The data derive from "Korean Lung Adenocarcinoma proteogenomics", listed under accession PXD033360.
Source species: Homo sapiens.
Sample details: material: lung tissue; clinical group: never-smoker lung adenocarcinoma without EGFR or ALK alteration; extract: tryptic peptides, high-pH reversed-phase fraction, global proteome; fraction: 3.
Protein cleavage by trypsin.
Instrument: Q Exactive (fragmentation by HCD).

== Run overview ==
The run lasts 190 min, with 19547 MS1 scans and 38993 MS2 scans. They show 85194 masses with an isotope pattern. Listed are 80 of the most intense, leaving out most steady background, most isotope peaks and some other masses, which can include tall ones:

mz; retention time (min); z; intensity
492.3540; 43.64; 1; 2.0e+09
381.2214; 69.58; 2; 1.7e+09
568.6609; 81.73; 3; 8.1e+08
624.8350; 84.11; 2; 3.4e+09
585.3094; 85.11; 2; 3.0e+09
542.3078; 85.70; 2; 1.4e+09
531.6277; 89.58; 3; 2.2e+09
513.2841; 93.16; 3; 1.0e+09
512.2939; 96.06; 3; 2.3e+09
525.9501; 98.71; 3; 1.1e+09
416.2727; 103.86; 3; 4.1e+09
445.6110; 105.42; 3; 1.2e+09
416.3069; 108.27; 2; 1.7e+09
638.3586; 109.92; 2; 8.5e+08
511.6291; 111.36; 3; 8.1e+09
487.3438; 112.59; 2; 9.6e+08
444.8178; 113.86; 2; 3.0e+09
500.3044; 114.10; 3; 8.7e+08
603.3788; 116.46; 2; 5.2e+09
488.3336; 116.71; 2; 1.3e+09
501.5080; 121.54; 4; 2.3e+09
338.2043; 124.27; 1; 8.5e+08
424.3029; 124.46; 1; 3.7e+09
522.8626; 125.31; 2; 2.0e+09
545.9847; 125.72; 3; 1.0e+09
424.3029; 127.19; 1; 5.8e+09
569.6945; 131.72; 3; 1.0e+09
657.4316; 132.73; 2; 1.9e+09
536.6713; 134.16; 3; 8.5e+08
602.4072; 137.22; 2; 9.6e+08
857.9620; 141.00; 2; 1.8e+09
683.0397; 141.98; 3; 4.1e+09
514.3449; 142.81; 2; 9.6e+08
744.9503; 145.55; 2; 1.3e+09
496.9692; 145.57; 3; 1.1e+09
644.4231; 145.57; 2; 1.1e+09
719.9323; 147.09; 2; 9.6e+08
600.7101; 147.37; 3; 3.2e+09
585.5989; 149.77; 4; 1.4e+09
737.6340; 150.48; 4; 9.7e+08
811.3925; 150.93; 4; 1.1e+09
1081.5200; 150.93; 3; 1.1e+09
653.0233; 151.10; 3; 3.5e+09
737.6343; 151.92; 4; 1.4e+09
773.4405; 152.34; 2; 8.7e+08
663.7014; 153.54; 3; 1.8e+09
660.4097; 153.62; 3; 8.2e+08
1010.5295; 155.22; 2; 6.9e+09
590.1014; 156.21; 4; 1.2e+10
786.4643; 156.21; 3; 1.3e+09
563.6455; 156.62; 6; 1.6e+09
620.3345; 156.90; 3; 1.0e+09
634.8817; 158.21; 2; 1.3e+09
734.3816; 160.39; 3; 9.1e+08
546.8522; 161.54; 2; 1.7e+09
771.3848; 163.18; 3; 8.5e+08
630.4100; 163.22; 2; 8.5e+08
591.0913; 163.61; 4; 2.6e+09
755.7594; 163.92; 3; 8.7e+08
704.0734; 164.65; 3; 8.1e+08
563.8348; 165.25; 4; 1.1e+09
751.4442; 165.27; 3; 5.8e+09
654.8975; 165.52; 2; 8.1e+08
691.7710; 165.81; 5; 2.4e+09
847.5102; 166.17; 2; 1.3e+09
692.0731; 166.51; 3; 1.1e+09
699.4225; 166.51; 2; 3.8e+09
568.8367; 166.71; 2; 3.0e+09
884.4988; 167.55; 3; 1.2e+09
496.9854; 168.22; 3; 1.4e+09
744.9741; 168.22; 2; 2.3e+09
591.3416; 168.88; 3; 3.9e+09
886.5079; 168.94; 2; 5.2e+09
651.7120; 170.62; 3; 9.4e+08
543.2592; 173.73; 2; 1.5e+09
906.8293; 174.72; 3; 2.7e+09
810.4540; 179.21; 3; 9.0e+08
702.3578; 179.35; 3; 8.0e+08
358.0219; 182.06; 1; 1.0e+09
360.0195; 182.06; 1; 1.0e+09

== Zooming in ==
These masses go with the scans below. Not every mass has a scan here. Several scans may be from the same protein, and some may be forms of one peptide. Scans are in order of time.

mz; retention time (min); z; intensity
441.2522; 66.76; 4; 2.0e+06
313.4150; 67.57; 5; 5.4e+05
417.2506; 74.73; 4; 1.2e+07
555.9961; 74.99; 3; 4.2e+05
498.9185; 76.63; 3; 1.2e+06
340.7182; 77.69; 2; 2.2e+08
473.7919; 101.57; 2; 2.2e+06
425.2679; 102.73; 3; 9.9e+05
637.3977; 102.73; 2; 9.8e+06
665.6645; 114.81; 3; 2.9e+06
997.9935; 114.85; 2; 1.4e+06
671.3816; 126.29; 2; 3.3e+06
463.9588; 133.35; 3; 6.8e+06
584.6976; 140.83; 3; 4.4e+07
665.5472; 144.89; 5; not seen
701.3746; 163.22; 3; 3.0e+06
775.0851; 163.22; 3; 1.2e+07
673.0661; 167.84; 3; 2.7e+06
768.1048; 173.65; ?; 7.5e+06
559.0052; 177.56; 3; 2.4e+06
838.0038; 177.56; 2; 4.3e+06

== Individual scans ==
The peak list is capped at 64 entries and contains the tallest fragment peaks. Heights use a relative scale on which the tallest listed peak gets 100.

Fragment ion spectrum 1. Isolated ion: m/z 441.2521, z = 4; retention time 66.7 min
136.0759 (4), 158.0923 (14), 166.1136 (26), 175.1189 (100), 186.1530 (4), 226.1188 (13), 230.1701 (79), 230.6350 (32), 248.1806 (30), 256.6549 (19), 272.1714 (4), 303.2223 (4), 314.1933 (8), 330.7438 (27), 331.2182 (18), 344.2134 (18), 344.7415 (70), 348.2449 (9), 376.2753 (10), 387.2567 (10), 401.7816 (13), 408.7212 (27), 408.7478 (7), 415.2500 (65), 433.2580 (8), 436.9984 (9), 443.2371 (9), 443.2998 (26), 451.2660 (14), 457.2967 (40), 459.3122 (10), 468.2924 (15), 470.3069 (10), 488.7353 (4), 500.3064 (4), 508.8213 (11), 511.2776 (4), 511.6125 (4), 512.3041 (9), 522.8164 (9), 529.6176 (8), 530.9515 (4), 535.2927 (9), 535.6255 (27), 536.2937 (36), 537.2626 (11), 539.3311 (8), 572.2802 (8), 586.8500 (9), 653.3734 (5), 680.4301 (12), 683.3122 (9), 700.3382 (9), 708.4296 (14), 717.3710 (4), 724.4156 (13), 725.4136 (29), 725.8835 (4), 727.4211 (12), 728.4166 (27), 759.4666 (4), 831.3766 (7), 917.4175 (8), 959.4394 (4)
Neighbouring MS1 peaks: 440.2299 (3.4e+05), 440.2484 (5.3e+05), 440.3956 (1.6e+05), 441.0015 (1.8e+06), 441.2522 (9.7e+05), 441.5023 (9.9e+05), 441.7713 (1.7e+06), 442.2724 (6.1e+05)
Proposed peptide: [TMT6plex]-TK[TMT6plex]PQMQEERR as its M+1 isotope
Estimated probability: 0.99
Matched peaks:
ion	m/z
y1-NH3	158.0923
y2 2+	166.1136
y1	175.1189
intact tag	230.1701
y3 2+	230.6350
a1	303.2223
y2-NH3	314.1933
b1	331.2182
b2 2+	344.7415
y3-NH3	443.2371
b4 2+	457.2967
y7 2+	488.7353
b5 2+	522.8164
y8 2+	537.2626
y4-NH3	572.2802
b6 2+	586.8500
y5-NH3	700.3382
y5	717.3710
y6-NH3	831.3766
y7-NH3	959.4394

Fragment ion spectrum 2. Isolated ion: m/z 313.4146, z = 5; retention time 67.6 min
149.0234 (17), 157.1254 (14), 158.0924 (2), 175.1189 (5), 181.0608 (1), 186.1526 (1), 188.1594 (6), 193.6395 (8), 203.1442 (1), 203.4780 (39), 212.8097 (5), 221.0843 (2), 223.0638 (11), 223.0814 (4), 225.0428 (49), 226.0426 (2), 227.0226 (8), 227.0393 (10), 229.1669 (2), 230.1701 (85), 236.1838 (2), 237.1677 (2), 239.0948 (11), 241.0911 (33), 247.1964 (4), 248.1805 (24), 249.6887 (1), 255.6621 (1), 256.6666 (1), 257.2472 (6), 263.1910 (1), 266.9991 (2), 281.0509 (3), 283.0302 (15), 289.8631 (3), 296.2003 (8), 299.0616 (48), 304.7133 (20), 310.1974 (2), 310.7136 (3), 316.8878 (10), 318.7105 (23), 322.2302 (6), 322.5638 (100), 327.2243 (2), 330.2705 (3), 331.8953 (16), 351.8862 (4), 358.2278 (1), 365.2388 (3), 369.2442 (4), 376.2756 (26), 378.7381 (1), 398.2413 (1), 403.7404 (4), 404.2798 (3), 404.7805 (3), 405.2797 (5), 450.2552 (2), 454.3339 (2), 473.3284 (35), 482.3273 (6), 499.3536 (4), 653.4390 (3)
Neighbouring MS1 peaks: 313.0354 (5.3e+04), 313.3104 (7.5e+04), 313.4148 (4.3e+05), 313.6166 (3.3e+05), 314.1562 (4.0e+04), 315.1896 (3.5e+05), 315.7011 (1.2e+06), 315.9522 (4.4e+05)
Proposed peptide: [TMT6plex]-RLHK[TMT6plex]PPK[TMT6plex]
Estimated probability: 0.98
Matched peaks:
ion	m/z
b1 2+	193.6395
b3 3+	212.8097
intact tag	230.1701
y2 2+	237.1677
b3-NH3 2+	310.1974
b3 2+	318.7105
b4 3+	331.8953
y1	376.2756
y2	473.3284
b2-NH3	482.3273
b2	499.3536

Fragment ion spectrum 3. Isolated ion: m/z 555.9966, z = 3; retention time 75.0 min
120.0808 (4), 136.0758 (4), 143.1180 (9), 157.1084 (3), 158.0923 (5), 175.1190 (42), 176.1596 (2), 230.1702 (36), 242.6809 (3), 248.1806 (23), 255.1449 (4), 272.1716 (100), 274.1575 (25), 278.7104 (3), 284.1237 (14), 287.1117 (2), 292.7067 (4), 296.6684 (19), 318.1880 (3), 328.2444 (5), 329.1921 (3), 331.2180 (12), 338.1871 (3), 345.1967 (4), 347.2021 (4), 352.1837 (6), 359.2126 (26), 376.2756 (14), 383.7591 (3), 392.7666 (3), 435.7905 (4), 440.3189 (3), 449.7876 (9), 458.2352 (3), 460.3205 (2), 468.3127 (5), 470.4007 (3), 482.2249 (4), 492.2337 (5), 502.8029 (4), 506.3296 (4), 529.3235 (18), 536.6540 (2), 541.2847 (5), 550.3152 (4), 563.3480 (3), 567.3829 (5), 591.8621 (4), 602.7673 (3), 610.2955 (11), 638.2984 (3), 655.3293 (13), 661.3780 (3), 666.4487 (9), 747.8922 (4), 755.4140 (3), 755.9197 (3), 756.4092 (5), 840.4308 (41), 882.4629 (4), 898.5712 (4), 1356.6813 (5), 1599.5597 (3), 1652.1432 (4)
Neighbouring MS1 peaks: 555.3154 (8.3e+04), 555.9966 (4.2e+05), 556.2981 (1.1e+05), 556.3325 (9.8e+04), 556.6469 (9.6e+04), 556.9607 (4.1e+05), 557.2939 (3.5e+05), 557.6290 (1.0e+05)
Proposed peptide: [TMT6plex]-RVVVTNLNGHTAR
Estimated probability: 0.99
Matched peaks:
ion	m/z
y1-H2O	157.1084
y1-NH3	158.0923
y1	175.1190
intact tag	230.1702
b3 2+	292.7067
y3-H2O	329.1921
y3	347.2021
b5-H2O 2+	383.7591
b5 2+	392.7666
b6 2+	449.7876
b2-NH3	468.3127
b7 2+	506.3296
y5	541.2847
prec-NH3 3+	550.3152
b8 2+	563.3480
b3-NH3	567.3829
b9 2+	591.8621
y6-NH3	638.2984
y6	655.3293
b4-NH3	666.4487
y8	882.4629
b6	898.5712

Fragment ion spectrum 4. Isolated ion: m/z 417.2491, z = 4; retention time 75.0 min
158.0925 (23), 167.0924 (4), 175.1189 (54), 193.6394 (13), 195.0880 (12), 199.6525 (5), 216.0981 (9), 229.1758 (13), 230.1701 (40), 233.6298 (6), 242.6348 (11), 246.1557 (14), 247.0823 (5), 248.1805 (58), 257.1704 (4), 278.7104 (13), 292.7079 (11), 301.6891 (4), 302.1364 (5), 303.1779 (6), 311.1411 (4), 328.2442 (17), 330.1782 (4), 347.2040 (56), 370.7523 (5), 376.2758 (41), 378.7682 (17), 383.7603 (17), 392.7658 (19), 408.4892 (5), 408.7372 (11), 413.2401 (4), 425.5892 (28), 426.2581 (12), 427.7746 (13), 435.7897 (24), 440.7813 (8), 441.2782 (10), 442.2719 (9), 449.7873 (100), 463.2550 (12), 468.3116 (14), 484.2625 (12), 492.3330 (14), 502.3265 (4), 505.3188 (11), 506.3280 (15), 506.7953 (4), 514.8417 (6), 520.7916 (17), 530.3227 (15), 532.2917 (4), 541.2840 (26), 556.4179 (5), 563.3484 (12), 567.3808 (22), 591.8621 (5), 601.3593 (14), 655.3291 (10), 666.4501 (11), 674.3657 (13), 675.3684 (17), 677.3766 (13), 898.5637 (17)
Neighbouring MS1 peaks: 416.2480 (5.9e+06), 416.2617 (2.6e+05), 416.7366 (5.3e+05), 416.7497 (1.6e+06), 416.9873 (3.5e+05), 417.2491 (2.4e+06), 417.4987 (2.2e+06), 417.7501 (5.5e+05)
The same neutral mass as scan 3, in a different charge state and at about the same time. Shared peaks include that scan's b6 2+, b7 2+, b8 2+, b9 2+, y1, y3, y5 and y6.
Proposed peptide: [TMT6plex]-RVVVTNLNGHTAR
Estimated probability: 0.99
Matched peaks:
ion	m/z
y1-NH3	158.0925
internal-GH-CO	167.0924
y1	175.1189
b1 2+	193.6394
internal-GH	195.0880
internal-TN	216.0981
intact tag	230.1701
y4-H2O 2+	233.6298
y4 2+	242.6348
y2	246.1557
b3 2+	292.7079
y3-NH3	330.1782
y3	347.2040
b5-H2O 2+	383.7603
b5 2+	392.7658
b6-H2O 2+	440.7813
b6-NH3 2+	441.2782
b6 2+	449.7873
b2-NH3	468.3116
y4	484.2625
b7 2+	506.3280
y5	541.2840
a3	556.4179
b8 2+	563.3484
b3-NH3	567.3808
b9 2+	591.8621
y6	655.3291
b4-NH3	666.4501
b6	898.5637

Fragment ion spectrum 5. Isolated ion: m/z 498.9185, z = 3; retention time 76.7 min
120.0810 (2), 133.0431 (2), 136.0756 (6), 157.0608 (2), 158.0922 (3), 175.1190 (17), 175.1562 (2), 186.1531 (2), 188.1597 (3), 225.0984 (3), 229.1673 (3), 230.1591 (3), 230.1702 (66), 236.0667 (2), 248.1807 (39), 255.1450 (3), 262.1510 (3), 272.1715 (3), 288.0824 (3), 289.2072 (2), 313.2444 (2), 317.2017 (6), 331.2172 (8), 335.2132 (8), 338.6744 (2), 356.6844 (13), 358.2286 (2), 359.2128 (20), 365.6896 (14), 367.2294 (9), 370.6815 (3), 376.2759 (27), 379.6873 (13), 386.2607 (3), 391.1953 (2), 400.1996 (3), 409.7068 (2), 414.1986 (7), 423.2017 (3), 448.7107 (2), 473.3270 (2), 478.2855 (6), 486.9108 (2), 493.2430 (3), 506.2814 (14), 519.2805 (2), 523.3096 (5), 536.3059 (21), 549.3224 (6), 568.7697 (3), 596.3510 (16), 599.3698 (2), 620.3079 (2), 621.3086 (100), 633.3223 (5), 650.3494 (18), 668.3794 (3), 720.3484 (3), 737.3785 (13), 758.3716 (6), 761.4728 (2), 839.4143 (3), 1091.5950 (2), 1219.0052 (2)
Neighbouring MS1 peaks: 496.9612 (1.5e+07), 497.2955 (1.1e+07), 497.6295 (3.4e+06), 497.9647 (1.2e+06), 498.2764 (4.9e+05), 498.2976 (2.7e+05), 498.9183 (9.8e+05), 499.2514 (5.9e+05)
Proposed peptide: [TMT6plex]-EFDHSNC[Carbamidomethyl]K[TMT6plex]
Estimated probability: 0.99
Matched peaks:
ion	m/z
imm(F)	120.0810
imm(C(cam))	133.0431
internal-HS	225.0984
intact tag	230.1702
a1	331.2172
b1	359.2128
b4-H2O 2+	370.6815
y1	376.2759
b4 2+	379.6873
b5-H2O 2+	414.1986
b5 2+	423.2017
a2	478.2855
prec-NH3 3+	493.2430
b2	506.2814
y2-NH3	519.2805
y2	536.3059
y7 2+	568.7697
b3	621.3086
y3-NH3	633.3223
y3	650.3494
y4-NH3	720.3484
y4	737.3785
b4	758.3716

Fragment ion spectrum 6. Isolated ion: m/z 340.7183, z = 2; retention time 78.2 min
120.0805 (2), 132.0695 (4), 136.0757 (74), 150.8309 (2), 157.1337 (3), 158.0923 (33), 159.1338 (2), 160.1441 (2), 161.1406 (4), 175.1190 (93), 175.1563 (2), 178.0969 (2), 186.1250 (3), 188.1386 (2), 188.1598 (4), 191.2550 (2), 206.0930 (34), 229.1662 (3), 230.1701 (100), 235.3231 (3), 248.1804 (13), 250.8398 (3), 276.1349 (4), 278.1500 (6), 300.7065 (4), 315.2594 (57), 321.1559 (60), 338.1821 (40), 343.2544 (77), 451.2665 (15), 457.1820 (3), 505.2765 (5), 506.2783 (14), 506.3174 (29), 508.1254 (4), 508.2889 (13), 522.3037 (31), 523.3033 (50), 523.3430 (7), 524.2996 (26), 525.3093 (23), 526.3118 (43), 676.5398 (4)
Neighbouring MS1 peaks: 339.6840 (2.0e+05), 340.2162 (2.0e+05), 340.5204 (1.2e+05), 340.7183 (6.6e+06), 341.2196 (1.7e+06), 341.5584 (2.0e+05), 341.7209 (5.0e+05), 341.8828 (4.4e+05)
Proposed peptide: no reliable match

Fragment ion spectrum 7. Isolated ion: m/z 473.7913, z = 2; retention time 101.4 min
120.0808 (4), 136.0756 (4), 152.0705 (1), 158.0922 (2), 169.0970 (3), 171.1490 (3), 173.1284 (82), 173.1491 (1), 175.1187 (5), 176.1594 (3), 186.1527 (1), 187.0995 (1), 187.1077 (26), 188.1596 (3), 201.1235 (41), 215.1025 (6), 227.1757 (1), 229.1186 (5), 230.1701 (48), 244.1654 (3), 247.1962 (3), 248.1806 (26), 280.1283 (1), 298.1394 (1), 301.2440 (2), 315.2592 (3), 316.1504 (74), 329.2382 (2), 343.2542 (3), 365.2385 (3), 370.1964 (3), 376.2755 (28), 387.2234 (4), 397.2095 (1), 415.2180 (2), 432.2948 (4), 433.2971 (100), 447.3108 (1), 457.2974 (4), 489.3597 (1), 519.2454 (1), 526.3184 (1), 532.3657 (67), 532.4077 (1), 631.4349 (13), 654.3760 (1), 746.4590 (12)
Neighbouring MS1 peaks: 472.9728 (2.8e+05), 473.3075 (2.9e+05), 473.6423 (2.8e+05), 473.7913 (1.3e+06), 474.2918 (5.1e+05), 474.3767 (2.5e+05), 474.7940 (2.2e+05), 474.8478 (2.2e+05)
Proposed peptide: SLDVVGK[TMT6plex]
Estimated probability: 0.98
Matched peaks:
ion	m/z
a2	173.1284
internal-DV-CO	187.1077
b2	201.1235
internal-DV	215.1025
internal-LD	229.1186
intact tag	230.1701
b3-H2O	298.1394
b3	316.1504
y1	376.2755
a4	387.2234
b4-H2O	397.2095
b4	415.2180
y2	433.2971
y3	532.3657
y4	631.4349
y5	746.4590

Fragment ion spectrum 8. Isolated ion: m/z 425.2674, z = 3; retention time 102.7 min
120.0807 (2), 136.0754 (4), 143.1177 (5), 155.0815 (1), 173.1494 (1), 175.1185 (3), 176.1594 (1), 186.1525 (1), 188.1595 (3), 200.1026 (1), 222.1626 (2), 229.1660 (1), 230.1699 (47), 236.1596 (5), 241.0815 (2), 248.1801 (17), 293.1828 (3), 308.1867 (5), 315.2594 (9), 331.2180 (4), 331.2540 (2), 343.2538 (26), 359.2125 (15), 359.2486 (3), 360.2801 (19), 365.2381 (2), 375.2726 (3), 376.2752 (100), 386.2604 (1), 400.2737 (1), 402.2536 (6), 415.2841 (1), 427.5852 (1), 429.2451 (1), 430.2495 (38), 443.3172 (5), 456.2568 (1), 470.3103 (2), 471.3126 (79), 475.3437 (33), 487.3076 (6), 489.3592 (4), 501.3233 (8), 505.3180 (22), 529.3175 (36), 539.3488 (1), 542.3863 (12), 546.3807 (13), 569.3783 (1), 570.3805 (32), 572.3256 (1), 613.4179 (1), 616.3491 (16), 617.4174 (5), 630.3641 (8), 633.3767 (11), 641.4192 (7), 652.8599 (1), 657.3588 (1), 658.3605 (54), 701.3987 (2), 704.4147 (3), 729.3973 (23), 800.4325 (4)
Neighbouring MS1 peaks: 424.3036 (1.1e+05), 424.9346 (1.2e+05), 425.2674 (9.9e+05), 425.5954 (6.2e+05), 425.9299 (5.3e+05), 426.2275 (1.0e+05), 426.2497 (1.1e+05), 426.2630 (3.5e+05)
Proposed peptide: [TMT6plex]-IQVAQEK[TMT6plex]
Estimated probability: 0.98
Matched peaks:
ion	m/z
internal-AQ	200.1026
intact tag	230.1699
y3-H2O 2+	308.1867
a1	315.2594
b1	343.2538
y1-NH3	359.2486
y1	376.2752
a2	443.3172
b2	471.3126
y2-H2O	487.3076
y2	505.3180
a3	542.3863
b3	570.3805
y3-NH3	616.3491
y3	633.3767
b4	641.4192
y4	704.4147
Apparently also in the isolation window: [TMT6plex]-EAVEAAVK[TMT6plex]/3 at m/z 425.60, with b2 430.2495, y2 475.3437, b3 529.3175, y3 546.3807, y4 617.4174, b4 658.3605, b5 729.3973, b6 800.4325

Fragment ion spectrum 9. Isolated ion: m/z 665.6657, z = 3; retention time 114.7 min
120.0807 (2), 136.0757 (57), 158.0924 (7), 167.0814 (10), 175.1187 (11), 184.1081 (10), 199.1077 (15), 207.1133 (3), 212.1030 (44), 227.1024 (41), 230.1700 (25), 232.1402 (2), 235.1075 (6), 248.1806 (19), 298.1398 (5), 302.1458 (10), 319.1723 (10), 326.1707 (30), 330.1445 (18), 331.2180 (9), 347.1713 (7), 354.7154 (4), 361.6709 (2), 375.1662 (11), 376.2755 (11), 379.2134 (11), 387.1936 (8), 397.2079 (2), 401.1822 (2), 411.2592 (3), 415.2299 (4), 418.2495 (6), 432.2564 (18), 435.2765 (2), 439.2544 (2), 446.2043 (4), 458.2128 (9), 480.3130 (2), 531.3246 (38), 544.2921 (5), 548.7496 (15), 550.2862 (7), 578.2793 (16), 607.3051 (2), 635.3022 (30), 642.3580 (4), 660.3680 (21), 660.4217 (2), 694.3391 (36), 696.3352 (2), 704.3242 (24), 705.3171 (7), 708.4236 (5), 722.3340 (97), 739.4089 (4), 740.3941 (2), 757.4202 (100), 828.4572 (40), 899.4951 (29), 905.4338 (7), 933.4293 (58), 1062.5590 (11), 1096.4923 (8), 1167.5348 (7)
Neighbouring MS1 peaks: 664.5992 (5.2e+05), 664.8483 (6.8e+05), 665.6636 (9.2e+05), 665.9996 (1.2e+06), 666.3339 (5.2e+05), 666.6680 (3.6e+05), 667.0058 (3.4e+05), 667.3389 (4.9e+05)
Proposed peptide: [TMT6plex]-TSC[Carbamidomethyl]GSPNYAAPEVISGR
Estimated probability: 0.99
Matched peaks:
ion	m/z
imm(Y)	136.0757
y1-NH3	158.0924
y1	175.1187
internal-PN-CO	184.1081
internal-PE-CO	199.1077
internal-YA-CO	207.1133
internal-PN	212.1030
internal-PE	227.1024
intact tag	230.1700
y2	232.1402
internal-YA	235.1075
internal-APE	298.1398
y3-NH3	302.1458
y3	319.1723
internal-PEV	326.1707
b1	331.2180
internal-PNY	375.1662
y7 2+	379.2134
internal-APEV	397.2079
y4-NH3	415.2299
b2	418.2495
y4	432.2564
internal-PEVI	439.2544
internal-PNYA	446.2043
y5	531.3246
a3	550.2862
b3	578.2793
a4	607.3051
b4	635.3022
y6-H2O	642.3580
y6	660.3680
a5	694.3391
b5-H2O	704.3242
b5	722.3340
y7-H2O	739.4089
y7-NH3	740.3941
y7	757.4202
y8	828.4572
y9	899.4951
a7	905.4338
b7	933.4293
y10	1062.5590
b8	1096.4923
b9	1167.5348

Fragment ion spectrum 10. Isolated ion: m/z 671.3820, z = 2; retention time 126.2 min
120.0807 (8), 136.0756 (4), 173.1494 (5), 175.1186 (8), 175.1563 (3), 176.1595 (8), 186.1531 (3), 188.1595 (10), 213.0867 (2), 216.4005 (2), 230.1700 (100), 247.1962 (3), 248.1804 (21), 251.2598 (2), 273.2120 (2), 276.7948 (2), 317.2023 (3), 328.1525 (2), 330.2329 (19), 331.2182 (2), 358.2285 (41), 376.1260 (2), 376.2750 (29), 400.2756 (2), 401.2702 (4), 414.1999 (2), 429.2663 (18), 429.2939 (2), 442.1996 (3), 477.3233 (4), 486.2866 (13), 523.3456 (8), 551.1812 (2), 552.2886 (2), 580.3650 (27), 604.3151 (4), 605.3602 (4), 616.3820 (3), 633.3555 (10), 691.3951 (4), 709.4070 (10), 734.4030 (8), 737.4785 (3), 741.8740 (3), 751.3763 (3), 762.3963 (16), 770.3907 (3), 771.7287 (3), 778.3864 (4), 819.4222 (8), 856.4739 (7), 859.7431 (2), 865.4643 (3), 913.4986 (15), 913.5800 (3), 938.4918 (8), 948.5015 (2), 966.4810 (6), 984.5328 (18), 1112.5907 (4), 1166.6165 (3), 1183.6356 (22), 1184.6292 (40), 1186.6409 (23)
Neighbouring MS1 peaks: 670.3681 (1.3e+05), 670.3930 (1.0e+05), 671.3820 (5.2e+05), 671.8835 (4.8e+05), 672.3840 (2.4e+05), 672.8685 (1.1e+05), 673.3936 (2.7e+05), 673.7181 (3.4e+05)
Proposed peptide: [TMT6plex]-QAGFEGFK[TMT6plex]
Estimated probability: 0.99
Matched peaks:
ion	m/z
imm(F)	120.0807
intact tag	230.1700
a1	330.2329
b1	358.2285
y1	376.2750
a2	401.2702
b2	429.2663
b3	486.2866
y2	523.3456
y3	580.3650
a4	605.3602
b4	633.3555
y4-H2O	691.3951
y4	709.4070
a5	734.4030
b5	762.3963
b6	819.4222
y5	856.4739
y6	913.4986
a7	938.4918
b7	966.4810
y7	984.5328

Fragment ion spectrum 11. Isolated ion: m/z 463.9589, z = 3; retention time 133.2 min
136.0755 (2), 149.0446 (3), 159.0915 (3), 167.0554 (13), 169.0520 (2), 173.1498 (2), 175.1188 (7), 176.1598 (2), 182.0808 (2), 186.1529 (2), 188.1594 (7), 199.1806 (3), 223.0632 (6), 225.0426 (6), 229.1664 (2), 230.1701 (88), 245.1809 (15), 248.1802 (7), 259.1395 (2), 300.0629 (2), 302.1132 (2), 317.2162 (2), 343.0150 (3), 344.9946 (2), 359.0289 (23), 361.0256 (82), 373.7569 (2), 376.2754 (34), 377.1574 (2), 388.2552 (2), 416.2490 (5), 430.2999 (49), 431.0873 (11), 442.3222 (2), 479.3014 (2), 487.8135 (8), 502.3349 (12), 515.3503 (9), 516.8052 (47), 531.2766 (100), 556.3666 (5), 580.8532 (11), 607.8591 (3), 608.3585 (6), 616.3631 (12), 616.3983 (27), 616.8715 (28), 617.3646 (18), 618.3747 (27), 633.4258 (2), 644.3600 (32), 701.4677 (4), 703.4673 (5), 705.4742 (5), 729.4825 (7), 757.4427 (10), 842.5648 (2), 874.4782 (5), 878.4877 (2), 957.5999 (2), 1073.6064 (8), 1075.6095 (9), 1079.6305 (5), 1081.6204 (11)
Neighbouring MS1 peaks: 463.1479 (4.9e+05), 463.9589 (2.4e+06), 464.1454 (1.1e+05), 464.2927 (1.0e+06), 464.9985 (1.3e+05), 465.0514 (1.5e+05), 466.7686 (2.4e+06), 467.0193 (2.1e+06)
Proposed peptide: [TMT6plex]-WDIITRK[TMT6plex]
Estimated probability: 0.98
Matched peaks:
ion	m/z
imm(W)	159.0915
intact tag	230.1701
y3 2+	317.2162
y4 2+	373.7569
y1	376.2754
a1	388.2552
b1	416.2490
y5 2+	430.2999
y6-NH3 2+	479.3014
y6 2+	487.8135
y2-NH3	515.3503
b2	531.2766
a3	616.3631
y3-NH3	616.3983
y3	633.4258
b3	644.3600
y4-NH3	729.4825
b4	757.4427
y5-NH3	842.5648
y6-NH3	957.5999

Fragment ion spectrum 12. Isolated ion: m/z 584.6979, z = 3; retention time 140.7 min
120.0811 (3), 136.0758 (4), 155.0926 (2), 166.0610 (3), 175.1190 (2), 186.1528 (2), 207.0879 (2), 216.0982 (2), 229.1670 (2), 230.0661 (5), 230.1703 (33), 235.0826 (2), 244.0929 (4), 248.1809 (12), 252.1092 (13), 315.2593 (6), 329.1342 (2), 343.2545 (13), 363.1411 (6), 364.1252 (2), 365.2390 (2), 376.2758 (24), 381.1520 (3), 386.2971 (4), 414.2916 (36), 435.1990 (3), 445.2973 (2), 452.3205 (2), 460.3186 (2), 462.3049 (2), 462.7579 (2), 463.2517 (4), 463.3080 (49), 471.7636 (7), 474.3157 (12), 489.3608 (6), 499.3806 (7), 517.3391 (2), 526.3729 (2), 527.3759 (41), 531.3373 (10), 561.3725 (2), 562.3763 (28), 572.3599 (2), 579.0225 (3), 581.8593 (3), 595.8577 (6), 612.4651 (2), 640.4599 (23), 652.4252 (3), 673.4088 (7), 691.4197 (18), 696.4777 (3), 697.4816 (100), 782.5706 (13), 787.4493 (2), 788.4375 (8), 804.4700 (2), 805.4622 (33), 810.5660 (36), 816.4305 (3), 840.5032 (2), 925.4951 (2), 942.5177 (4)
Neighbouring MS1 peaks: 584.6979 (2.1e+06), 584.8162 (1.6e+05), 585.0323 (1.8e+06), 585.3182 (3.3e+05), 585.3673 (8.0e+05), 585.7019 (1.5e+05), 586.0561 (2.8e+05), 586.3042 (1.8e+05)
Proposed peptide: [TMT6plex]-LAILGIHNEVSK[TMT6plex]
Estimated probability: 0.99
Matched peaks:
ion	m/z
internal-NE-CO	216.0982
intact tag	230.1703
internal-NE	244.0929
internal-HN	252.1092
a1	315.2593
b1	343.2545
internal-HNE-H2O	363.1411
y1	376.2758
internal-HNE	381.1520
a2	386.2971
b2	414.2916
y2-H2O	445.2973
y6-H2O 2+	462.7579
y6-NH3 2+	463.2517
y2	463.3080
y6 2+	471.7636
b7 2+	474.3157
a3	499.3806
b3	527.3759
b8 2+	531.3373
y3	562.3763
prec-NH3 3+	579.0225
b9 2+	595.8577
a4	612.4651
b4	640.4599
y4-H2O	673.4088
y4	691.4197
b5	697.4816
a6	782.5706
y5-H2O	787.4493
y5-NH3	788.4375
y5	805.4622
b6	810.5660
y6-NH3	925.4951
y6	942.5177

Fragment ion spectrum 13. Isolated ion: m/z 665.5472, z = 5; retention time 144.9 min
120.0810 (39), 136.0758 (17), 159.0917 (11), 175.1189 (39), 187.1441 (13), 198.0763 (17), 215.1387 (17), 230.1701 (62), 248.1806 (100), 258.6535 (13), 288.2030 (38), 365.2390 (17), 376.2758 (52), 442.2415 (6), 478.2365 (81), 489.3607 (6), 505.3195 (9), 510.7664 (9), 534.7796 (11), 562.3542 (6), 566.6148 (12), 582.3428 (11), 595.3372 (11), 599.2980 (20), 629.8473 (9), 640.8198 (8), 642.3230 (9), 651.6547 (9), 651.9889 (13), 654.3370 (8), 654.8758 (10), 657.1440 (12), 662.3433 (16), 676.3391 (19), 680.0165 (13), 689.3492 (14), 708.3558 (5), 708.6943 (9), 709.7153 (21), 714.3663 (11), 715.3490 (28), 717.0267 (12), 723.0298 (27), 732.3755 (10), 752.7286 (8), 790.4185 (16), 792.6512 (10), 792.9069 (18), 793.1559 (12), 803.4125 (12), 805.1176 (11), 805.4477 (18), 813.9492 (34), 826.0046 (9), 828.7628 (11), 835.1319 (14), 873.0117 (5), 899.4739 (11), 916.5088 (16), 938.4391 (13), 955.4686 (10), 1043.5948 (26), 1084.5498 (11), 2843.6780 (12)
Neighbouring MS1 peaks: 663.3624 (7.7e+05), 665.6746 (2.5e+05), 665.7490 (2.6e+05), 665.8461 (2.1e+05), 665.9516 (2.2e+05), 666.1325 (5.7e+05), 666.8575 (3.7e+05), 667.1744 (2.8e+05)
Proposed peptide: [TMT6plex]-RFC[Carbamidomethyl]FDIETNERPGTITLQALSEANRR
Estimated probability: 0.90
Matched peaks:
ion	m/z
imm(F)	120.0810
y1	175.1189
internal-TI-CO	187.1441
internal-TI	215.1387
intact tag	230.1701
y4 2+	258.6535
b5 2+	478.2365
b6 2+	534.7796
b11 3+	566.6148
b7 2+	599.2980
y11 2+	629.8473
b8-H2O 2+	640.8198
b14 3+	651.6547
b14 3+ isotope	651.9889
b3-NH3	676.3391
b15 3+	689.3492
y19 3+	709.7153
y6-H2O	714.3663
y6-NH3	715.3490
b16 3+	723.0298
y6	732.3755
y20 3+	752.7286
y21 3+	790.4185
b18 3+	803.4125
y15 2+	813.9492
y22 3+	828.7628
y8-NH3	899.4739
b5-NH3	938.4391
b5	955.4686

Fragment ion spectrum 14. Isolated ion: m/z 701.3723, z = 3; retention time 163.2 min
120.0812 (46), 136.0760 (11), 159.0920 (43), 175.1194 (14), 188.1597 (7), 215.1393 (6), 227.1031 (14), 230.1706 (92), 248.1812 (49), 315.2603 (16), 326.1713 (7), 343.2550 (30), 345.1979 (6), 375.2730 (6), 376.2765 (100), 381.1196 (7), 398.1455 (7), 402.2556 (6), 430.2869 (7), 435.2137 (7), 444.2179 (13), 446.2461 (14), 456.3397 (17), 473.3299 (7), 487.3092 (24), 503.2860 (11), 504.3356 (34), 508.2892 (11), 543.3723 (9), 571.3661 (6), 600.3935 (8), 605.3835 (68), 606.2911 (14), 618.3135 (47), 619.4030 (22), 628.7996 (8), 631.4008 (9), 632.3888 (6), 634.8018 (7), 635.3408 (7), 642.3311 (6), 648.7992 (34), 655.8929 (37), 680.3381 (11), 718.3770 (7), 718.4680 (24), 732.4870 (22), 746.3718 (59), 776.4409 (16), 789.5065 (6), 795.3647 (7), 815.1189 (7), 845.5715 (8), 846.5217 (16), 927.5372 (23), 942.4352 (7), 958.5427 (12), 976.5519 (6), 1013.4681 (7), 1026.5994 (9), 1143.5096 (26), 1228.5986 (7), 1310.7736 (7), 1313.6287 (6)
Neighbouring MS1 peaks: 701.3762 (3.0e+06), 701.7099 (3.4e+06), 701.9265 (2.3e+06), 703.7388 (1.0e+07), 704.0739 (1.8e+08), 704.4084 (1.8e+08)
Proposed peptide: [TMT6plex]-IC[Carbamidomethyl]DQWD[Dehydrated]NLGALTQK[TMT6plex]
Estimated probability: 0.85
Matched peaks:
ion	m/z
imm(W)	159.0920
internal-LT	215.1393
intact tag	230.1706
a1	315.2603
b1	343.2550
y1	376.2765
internal-WD[Dehydrated]N	398.1455
y2-NH3	487.3092
b2	503.2860
y2	504.3356
y3	605.3835
b3	618.3135
a4	718.3770
y4	718.4680
b4	746.3718
y5	789.5065
y6	846.5217
b7	1143.5096
b9	1313.6287

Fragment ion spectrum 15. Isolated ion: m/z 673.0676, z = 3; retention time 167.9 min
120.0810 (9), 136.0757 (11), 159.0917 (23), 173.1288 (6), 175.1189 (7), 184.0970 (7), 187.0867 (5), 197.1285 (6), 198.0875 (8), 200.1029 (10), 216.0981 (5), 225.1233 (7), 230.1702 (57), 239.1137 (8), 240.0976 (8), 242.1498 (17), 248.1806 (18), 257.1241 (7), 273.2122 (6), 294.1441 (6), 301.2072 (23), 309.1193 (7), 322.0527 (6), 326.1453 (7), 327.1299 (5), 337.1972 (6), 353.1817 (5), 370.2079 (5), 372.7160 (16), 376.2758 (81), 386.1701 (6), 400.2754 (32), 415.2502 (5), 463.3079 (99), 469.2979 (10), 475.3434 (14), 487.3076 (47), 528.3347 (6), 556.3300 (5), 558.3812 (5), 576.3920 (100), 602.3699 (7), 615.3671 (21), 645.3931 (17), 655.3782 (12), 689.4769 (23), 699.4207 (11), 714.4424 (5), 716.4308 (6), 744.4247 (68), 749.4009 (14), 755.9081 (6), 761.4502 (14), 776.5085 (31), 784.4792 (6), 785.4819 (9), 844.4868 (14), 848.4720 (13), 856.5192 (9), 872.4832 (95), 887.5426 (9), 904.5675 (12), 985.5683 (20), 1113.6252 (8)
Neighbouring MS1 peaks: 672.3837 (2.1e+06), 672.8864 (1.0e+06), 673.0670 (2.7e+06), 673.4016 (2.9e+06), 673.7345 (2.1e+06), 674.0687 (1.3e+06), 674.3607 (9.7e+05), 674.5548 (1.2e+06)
Proposed peptide: [TMT6plex]-AVSWAQLQQSILSK[TMT6plex]
Estimated probability: 0.99
Matched peaks:
ion	m/z
imm(W)	159.0917
internal-QS-H2O	198.0875
internal-AQ	200.1029
internal-QS	216.0981
intact tag	230.1702
internal-QL	242.1498
internal-QQ	257.1241
a1	273.2122
b1	301.2072
internal-QLQ	370.2079
y1	376.2758
b2	400.2754
y2	463.3079
b3-H2O	469.2979
b3	487.3076
y3-H2O	558.3812
y3	576.3920
b4-H2O	655.3782
y4	689.4769
a5	716.4308
b5	744.4247
y5	776.5085
a6	844.4868
b6	872.4832
y6-NH3	887.5426
y6	904.5675
b7	985.5683
b8	1113.6252

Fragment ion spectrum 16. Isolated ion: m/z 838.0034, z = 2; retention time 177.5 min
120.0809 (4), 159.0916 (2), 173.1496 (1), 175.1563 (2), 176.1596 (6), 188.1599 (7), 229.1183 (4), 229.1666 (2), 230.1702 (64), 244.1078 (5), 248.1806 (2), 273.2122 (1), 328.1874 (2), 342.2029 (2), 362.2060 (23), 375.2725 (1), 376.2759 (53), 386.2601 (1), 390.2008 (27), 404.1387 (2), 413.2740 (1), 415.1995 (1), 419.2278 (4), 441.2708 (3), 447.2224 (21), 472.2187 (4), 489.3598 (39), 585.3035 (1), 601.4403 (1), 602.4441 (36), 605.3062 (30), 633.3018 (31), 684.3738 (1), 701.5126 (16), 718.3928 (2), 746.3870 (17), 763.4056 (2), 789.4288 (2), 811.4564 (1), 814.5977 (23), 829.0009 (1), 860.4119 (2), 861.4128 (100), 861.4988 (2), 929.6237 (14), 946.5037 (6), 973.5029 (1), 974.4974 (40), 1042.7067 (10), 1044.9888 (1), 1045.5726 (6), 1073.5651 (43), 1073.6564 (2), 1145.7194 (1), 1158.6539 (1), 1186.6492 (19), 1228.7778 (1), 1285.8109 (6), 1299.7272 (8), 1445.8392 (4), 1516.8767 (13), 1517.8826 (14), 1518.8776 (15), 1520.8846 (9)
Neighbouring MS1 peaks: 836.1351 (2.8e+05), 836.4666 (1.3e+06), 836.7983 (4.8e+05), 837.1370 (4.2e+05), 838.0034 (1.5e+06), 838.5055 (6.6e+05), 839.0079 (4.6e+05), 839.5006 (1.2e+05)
Proposed peptide: [TMT6plex]-C[Carbamidomethyl]GWLDLVLLK[TMT6plex]
Estimated probability: 0.99
Matched peaks:
ion	m/z
imm(W)	159.0916
internal-LD	229.1183
intact tag	230.1702
internal-GW	244.1078
internal-DLV	328.1874
internal-LDL	342.2029
a1	362.2060
y1	376.2759
b1	390.2008
internal-WLD	415.1995
a2	419.2278
internal-LDLV	441.2708
b2	447.2224
internal-GWLD	472.2187
y2	489.3598
y3	602.4441
a3	605.3062
b3	633.3018
y4	701.5126
a4	718.3928
b4	746.3870
y5	814.5977
prec-H2O 2+	829.0009
b5	861.4128
y6	929.6237
a6	946.5037
b6	974.4974
y7	1042.7067
a7	1045.5726
b7	1073.5651
a8	1158.6539
b8	1186.6492
y8	1228.7778
y9	1285.8109
b9	1299.7272

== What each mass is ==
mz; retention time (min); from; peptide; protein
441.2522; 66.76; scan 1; [TMT6plex]-TK[TMT6plex]PQMQEERR as its M+1 isotope; SNRNP200
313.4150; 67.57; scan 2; [TMT6plex]-RLHK[TMT6plex]PPK[TMT6plex]; ACTN1
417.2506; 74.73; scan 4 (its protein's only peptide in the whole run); [TMT6plex]-RVVVTNLNGHTAR; ELP2 (rests on one peptide)
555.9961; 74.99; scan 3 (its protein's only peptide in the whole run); [TMT6plex]-RVVVTNLNGHTAR; ELP2 (rests on one peptide)
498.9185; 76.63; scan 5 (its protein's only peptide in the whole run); [TMT6plex]-EFDHSNC[Carbamidomethyl]K[TMT6plex]; LRRC42 (rests on one peptide)
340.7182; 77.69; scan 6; unknown; -
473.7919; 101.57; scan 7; SLDVVGK[TMT6plex]; PRKAA1 (or a close relative)
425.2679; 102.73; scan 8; [TMT6plex]-IQVAQEK[TMT6plex]; STK10
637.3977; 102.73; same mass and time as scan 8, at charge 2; [TMT6plex]-IQVAQEK[TMT6plex]; STK10
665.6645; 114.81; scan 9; [TMT6plex]-TSC[Carbamidomethyl]GSPNYAAPEVISGR; PRKAA1 (or a close relative)
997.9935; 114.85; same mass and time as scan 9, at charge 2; [TMT6plex]-TSC[Carbamidomethyl]GSPNYAAPEVISGR; PRKAA1 (or a close relative)
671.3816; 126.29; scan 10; [TMT6plex]-QAGFEGFK[TMT6plex]; SNRNP200
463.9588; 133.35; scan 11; [TMT6plex]-WDIITRK[TMT6plex]; SNRNP200
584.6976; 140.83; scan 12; [TMT6plex]-LAILGIHNEVSK[TMT6plex]; ACTN1
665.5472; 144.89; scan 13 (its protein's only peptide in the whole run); [TMT6plex]-RFC[Carbamidomethyl]FDIETNERPGTITLQALSEANRR; OPHN1 (rests on one peptide)
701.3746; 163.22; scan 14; [TMT6plex]-IC[Carbamidomethyl]DQWD[Dehydrated]NLGALTQK[TMT6plex]; ACTN1
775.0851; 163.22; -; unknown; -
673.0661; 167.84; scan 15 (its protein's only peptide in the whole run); [TMT6plex]-AVSWAQLQQSILSK[TMT6plex]; USP43 (rests on one peptide)
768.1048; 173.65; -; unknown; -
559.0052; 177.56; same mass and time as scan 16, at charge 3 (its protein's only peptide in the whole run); [TMT6plex]-C[Carbamidomethyl]GWLDLVLLK[TMT6plex]; ADSS2 (rests on one peptide)
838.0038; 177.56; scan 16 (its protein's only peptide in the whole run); [TMT6plex]-C[Carbamidomethyl]GWLDLVLLK[TMT6plex]; ADSS2 (rests on one peptide)

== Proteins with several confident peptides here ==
- Scans 1, 10 and 11: 3 peptides of U5 small nuclear ribonucleoprotein 200 kDa helicase (SNRNP200, O75643). These scans cover residues 59-68, 472-479 and 593-599 of its 2136 residues.
- Scans 2, 12 and 14: 3 peptides of Alpha-actinin-1 (ACTN1, P12814). These scans cover residues 321-327, 479-492 and 566-577 of its 892 residues.
- Scans 7 and 9: 2 peptides of 5'-AMP-activated protein kinase catalytic subunit alpha-1 (PRKAA1, Q13131). These scans cover residues 65-71 and 183-199 of its 559 residues. Each could also come from a close relative.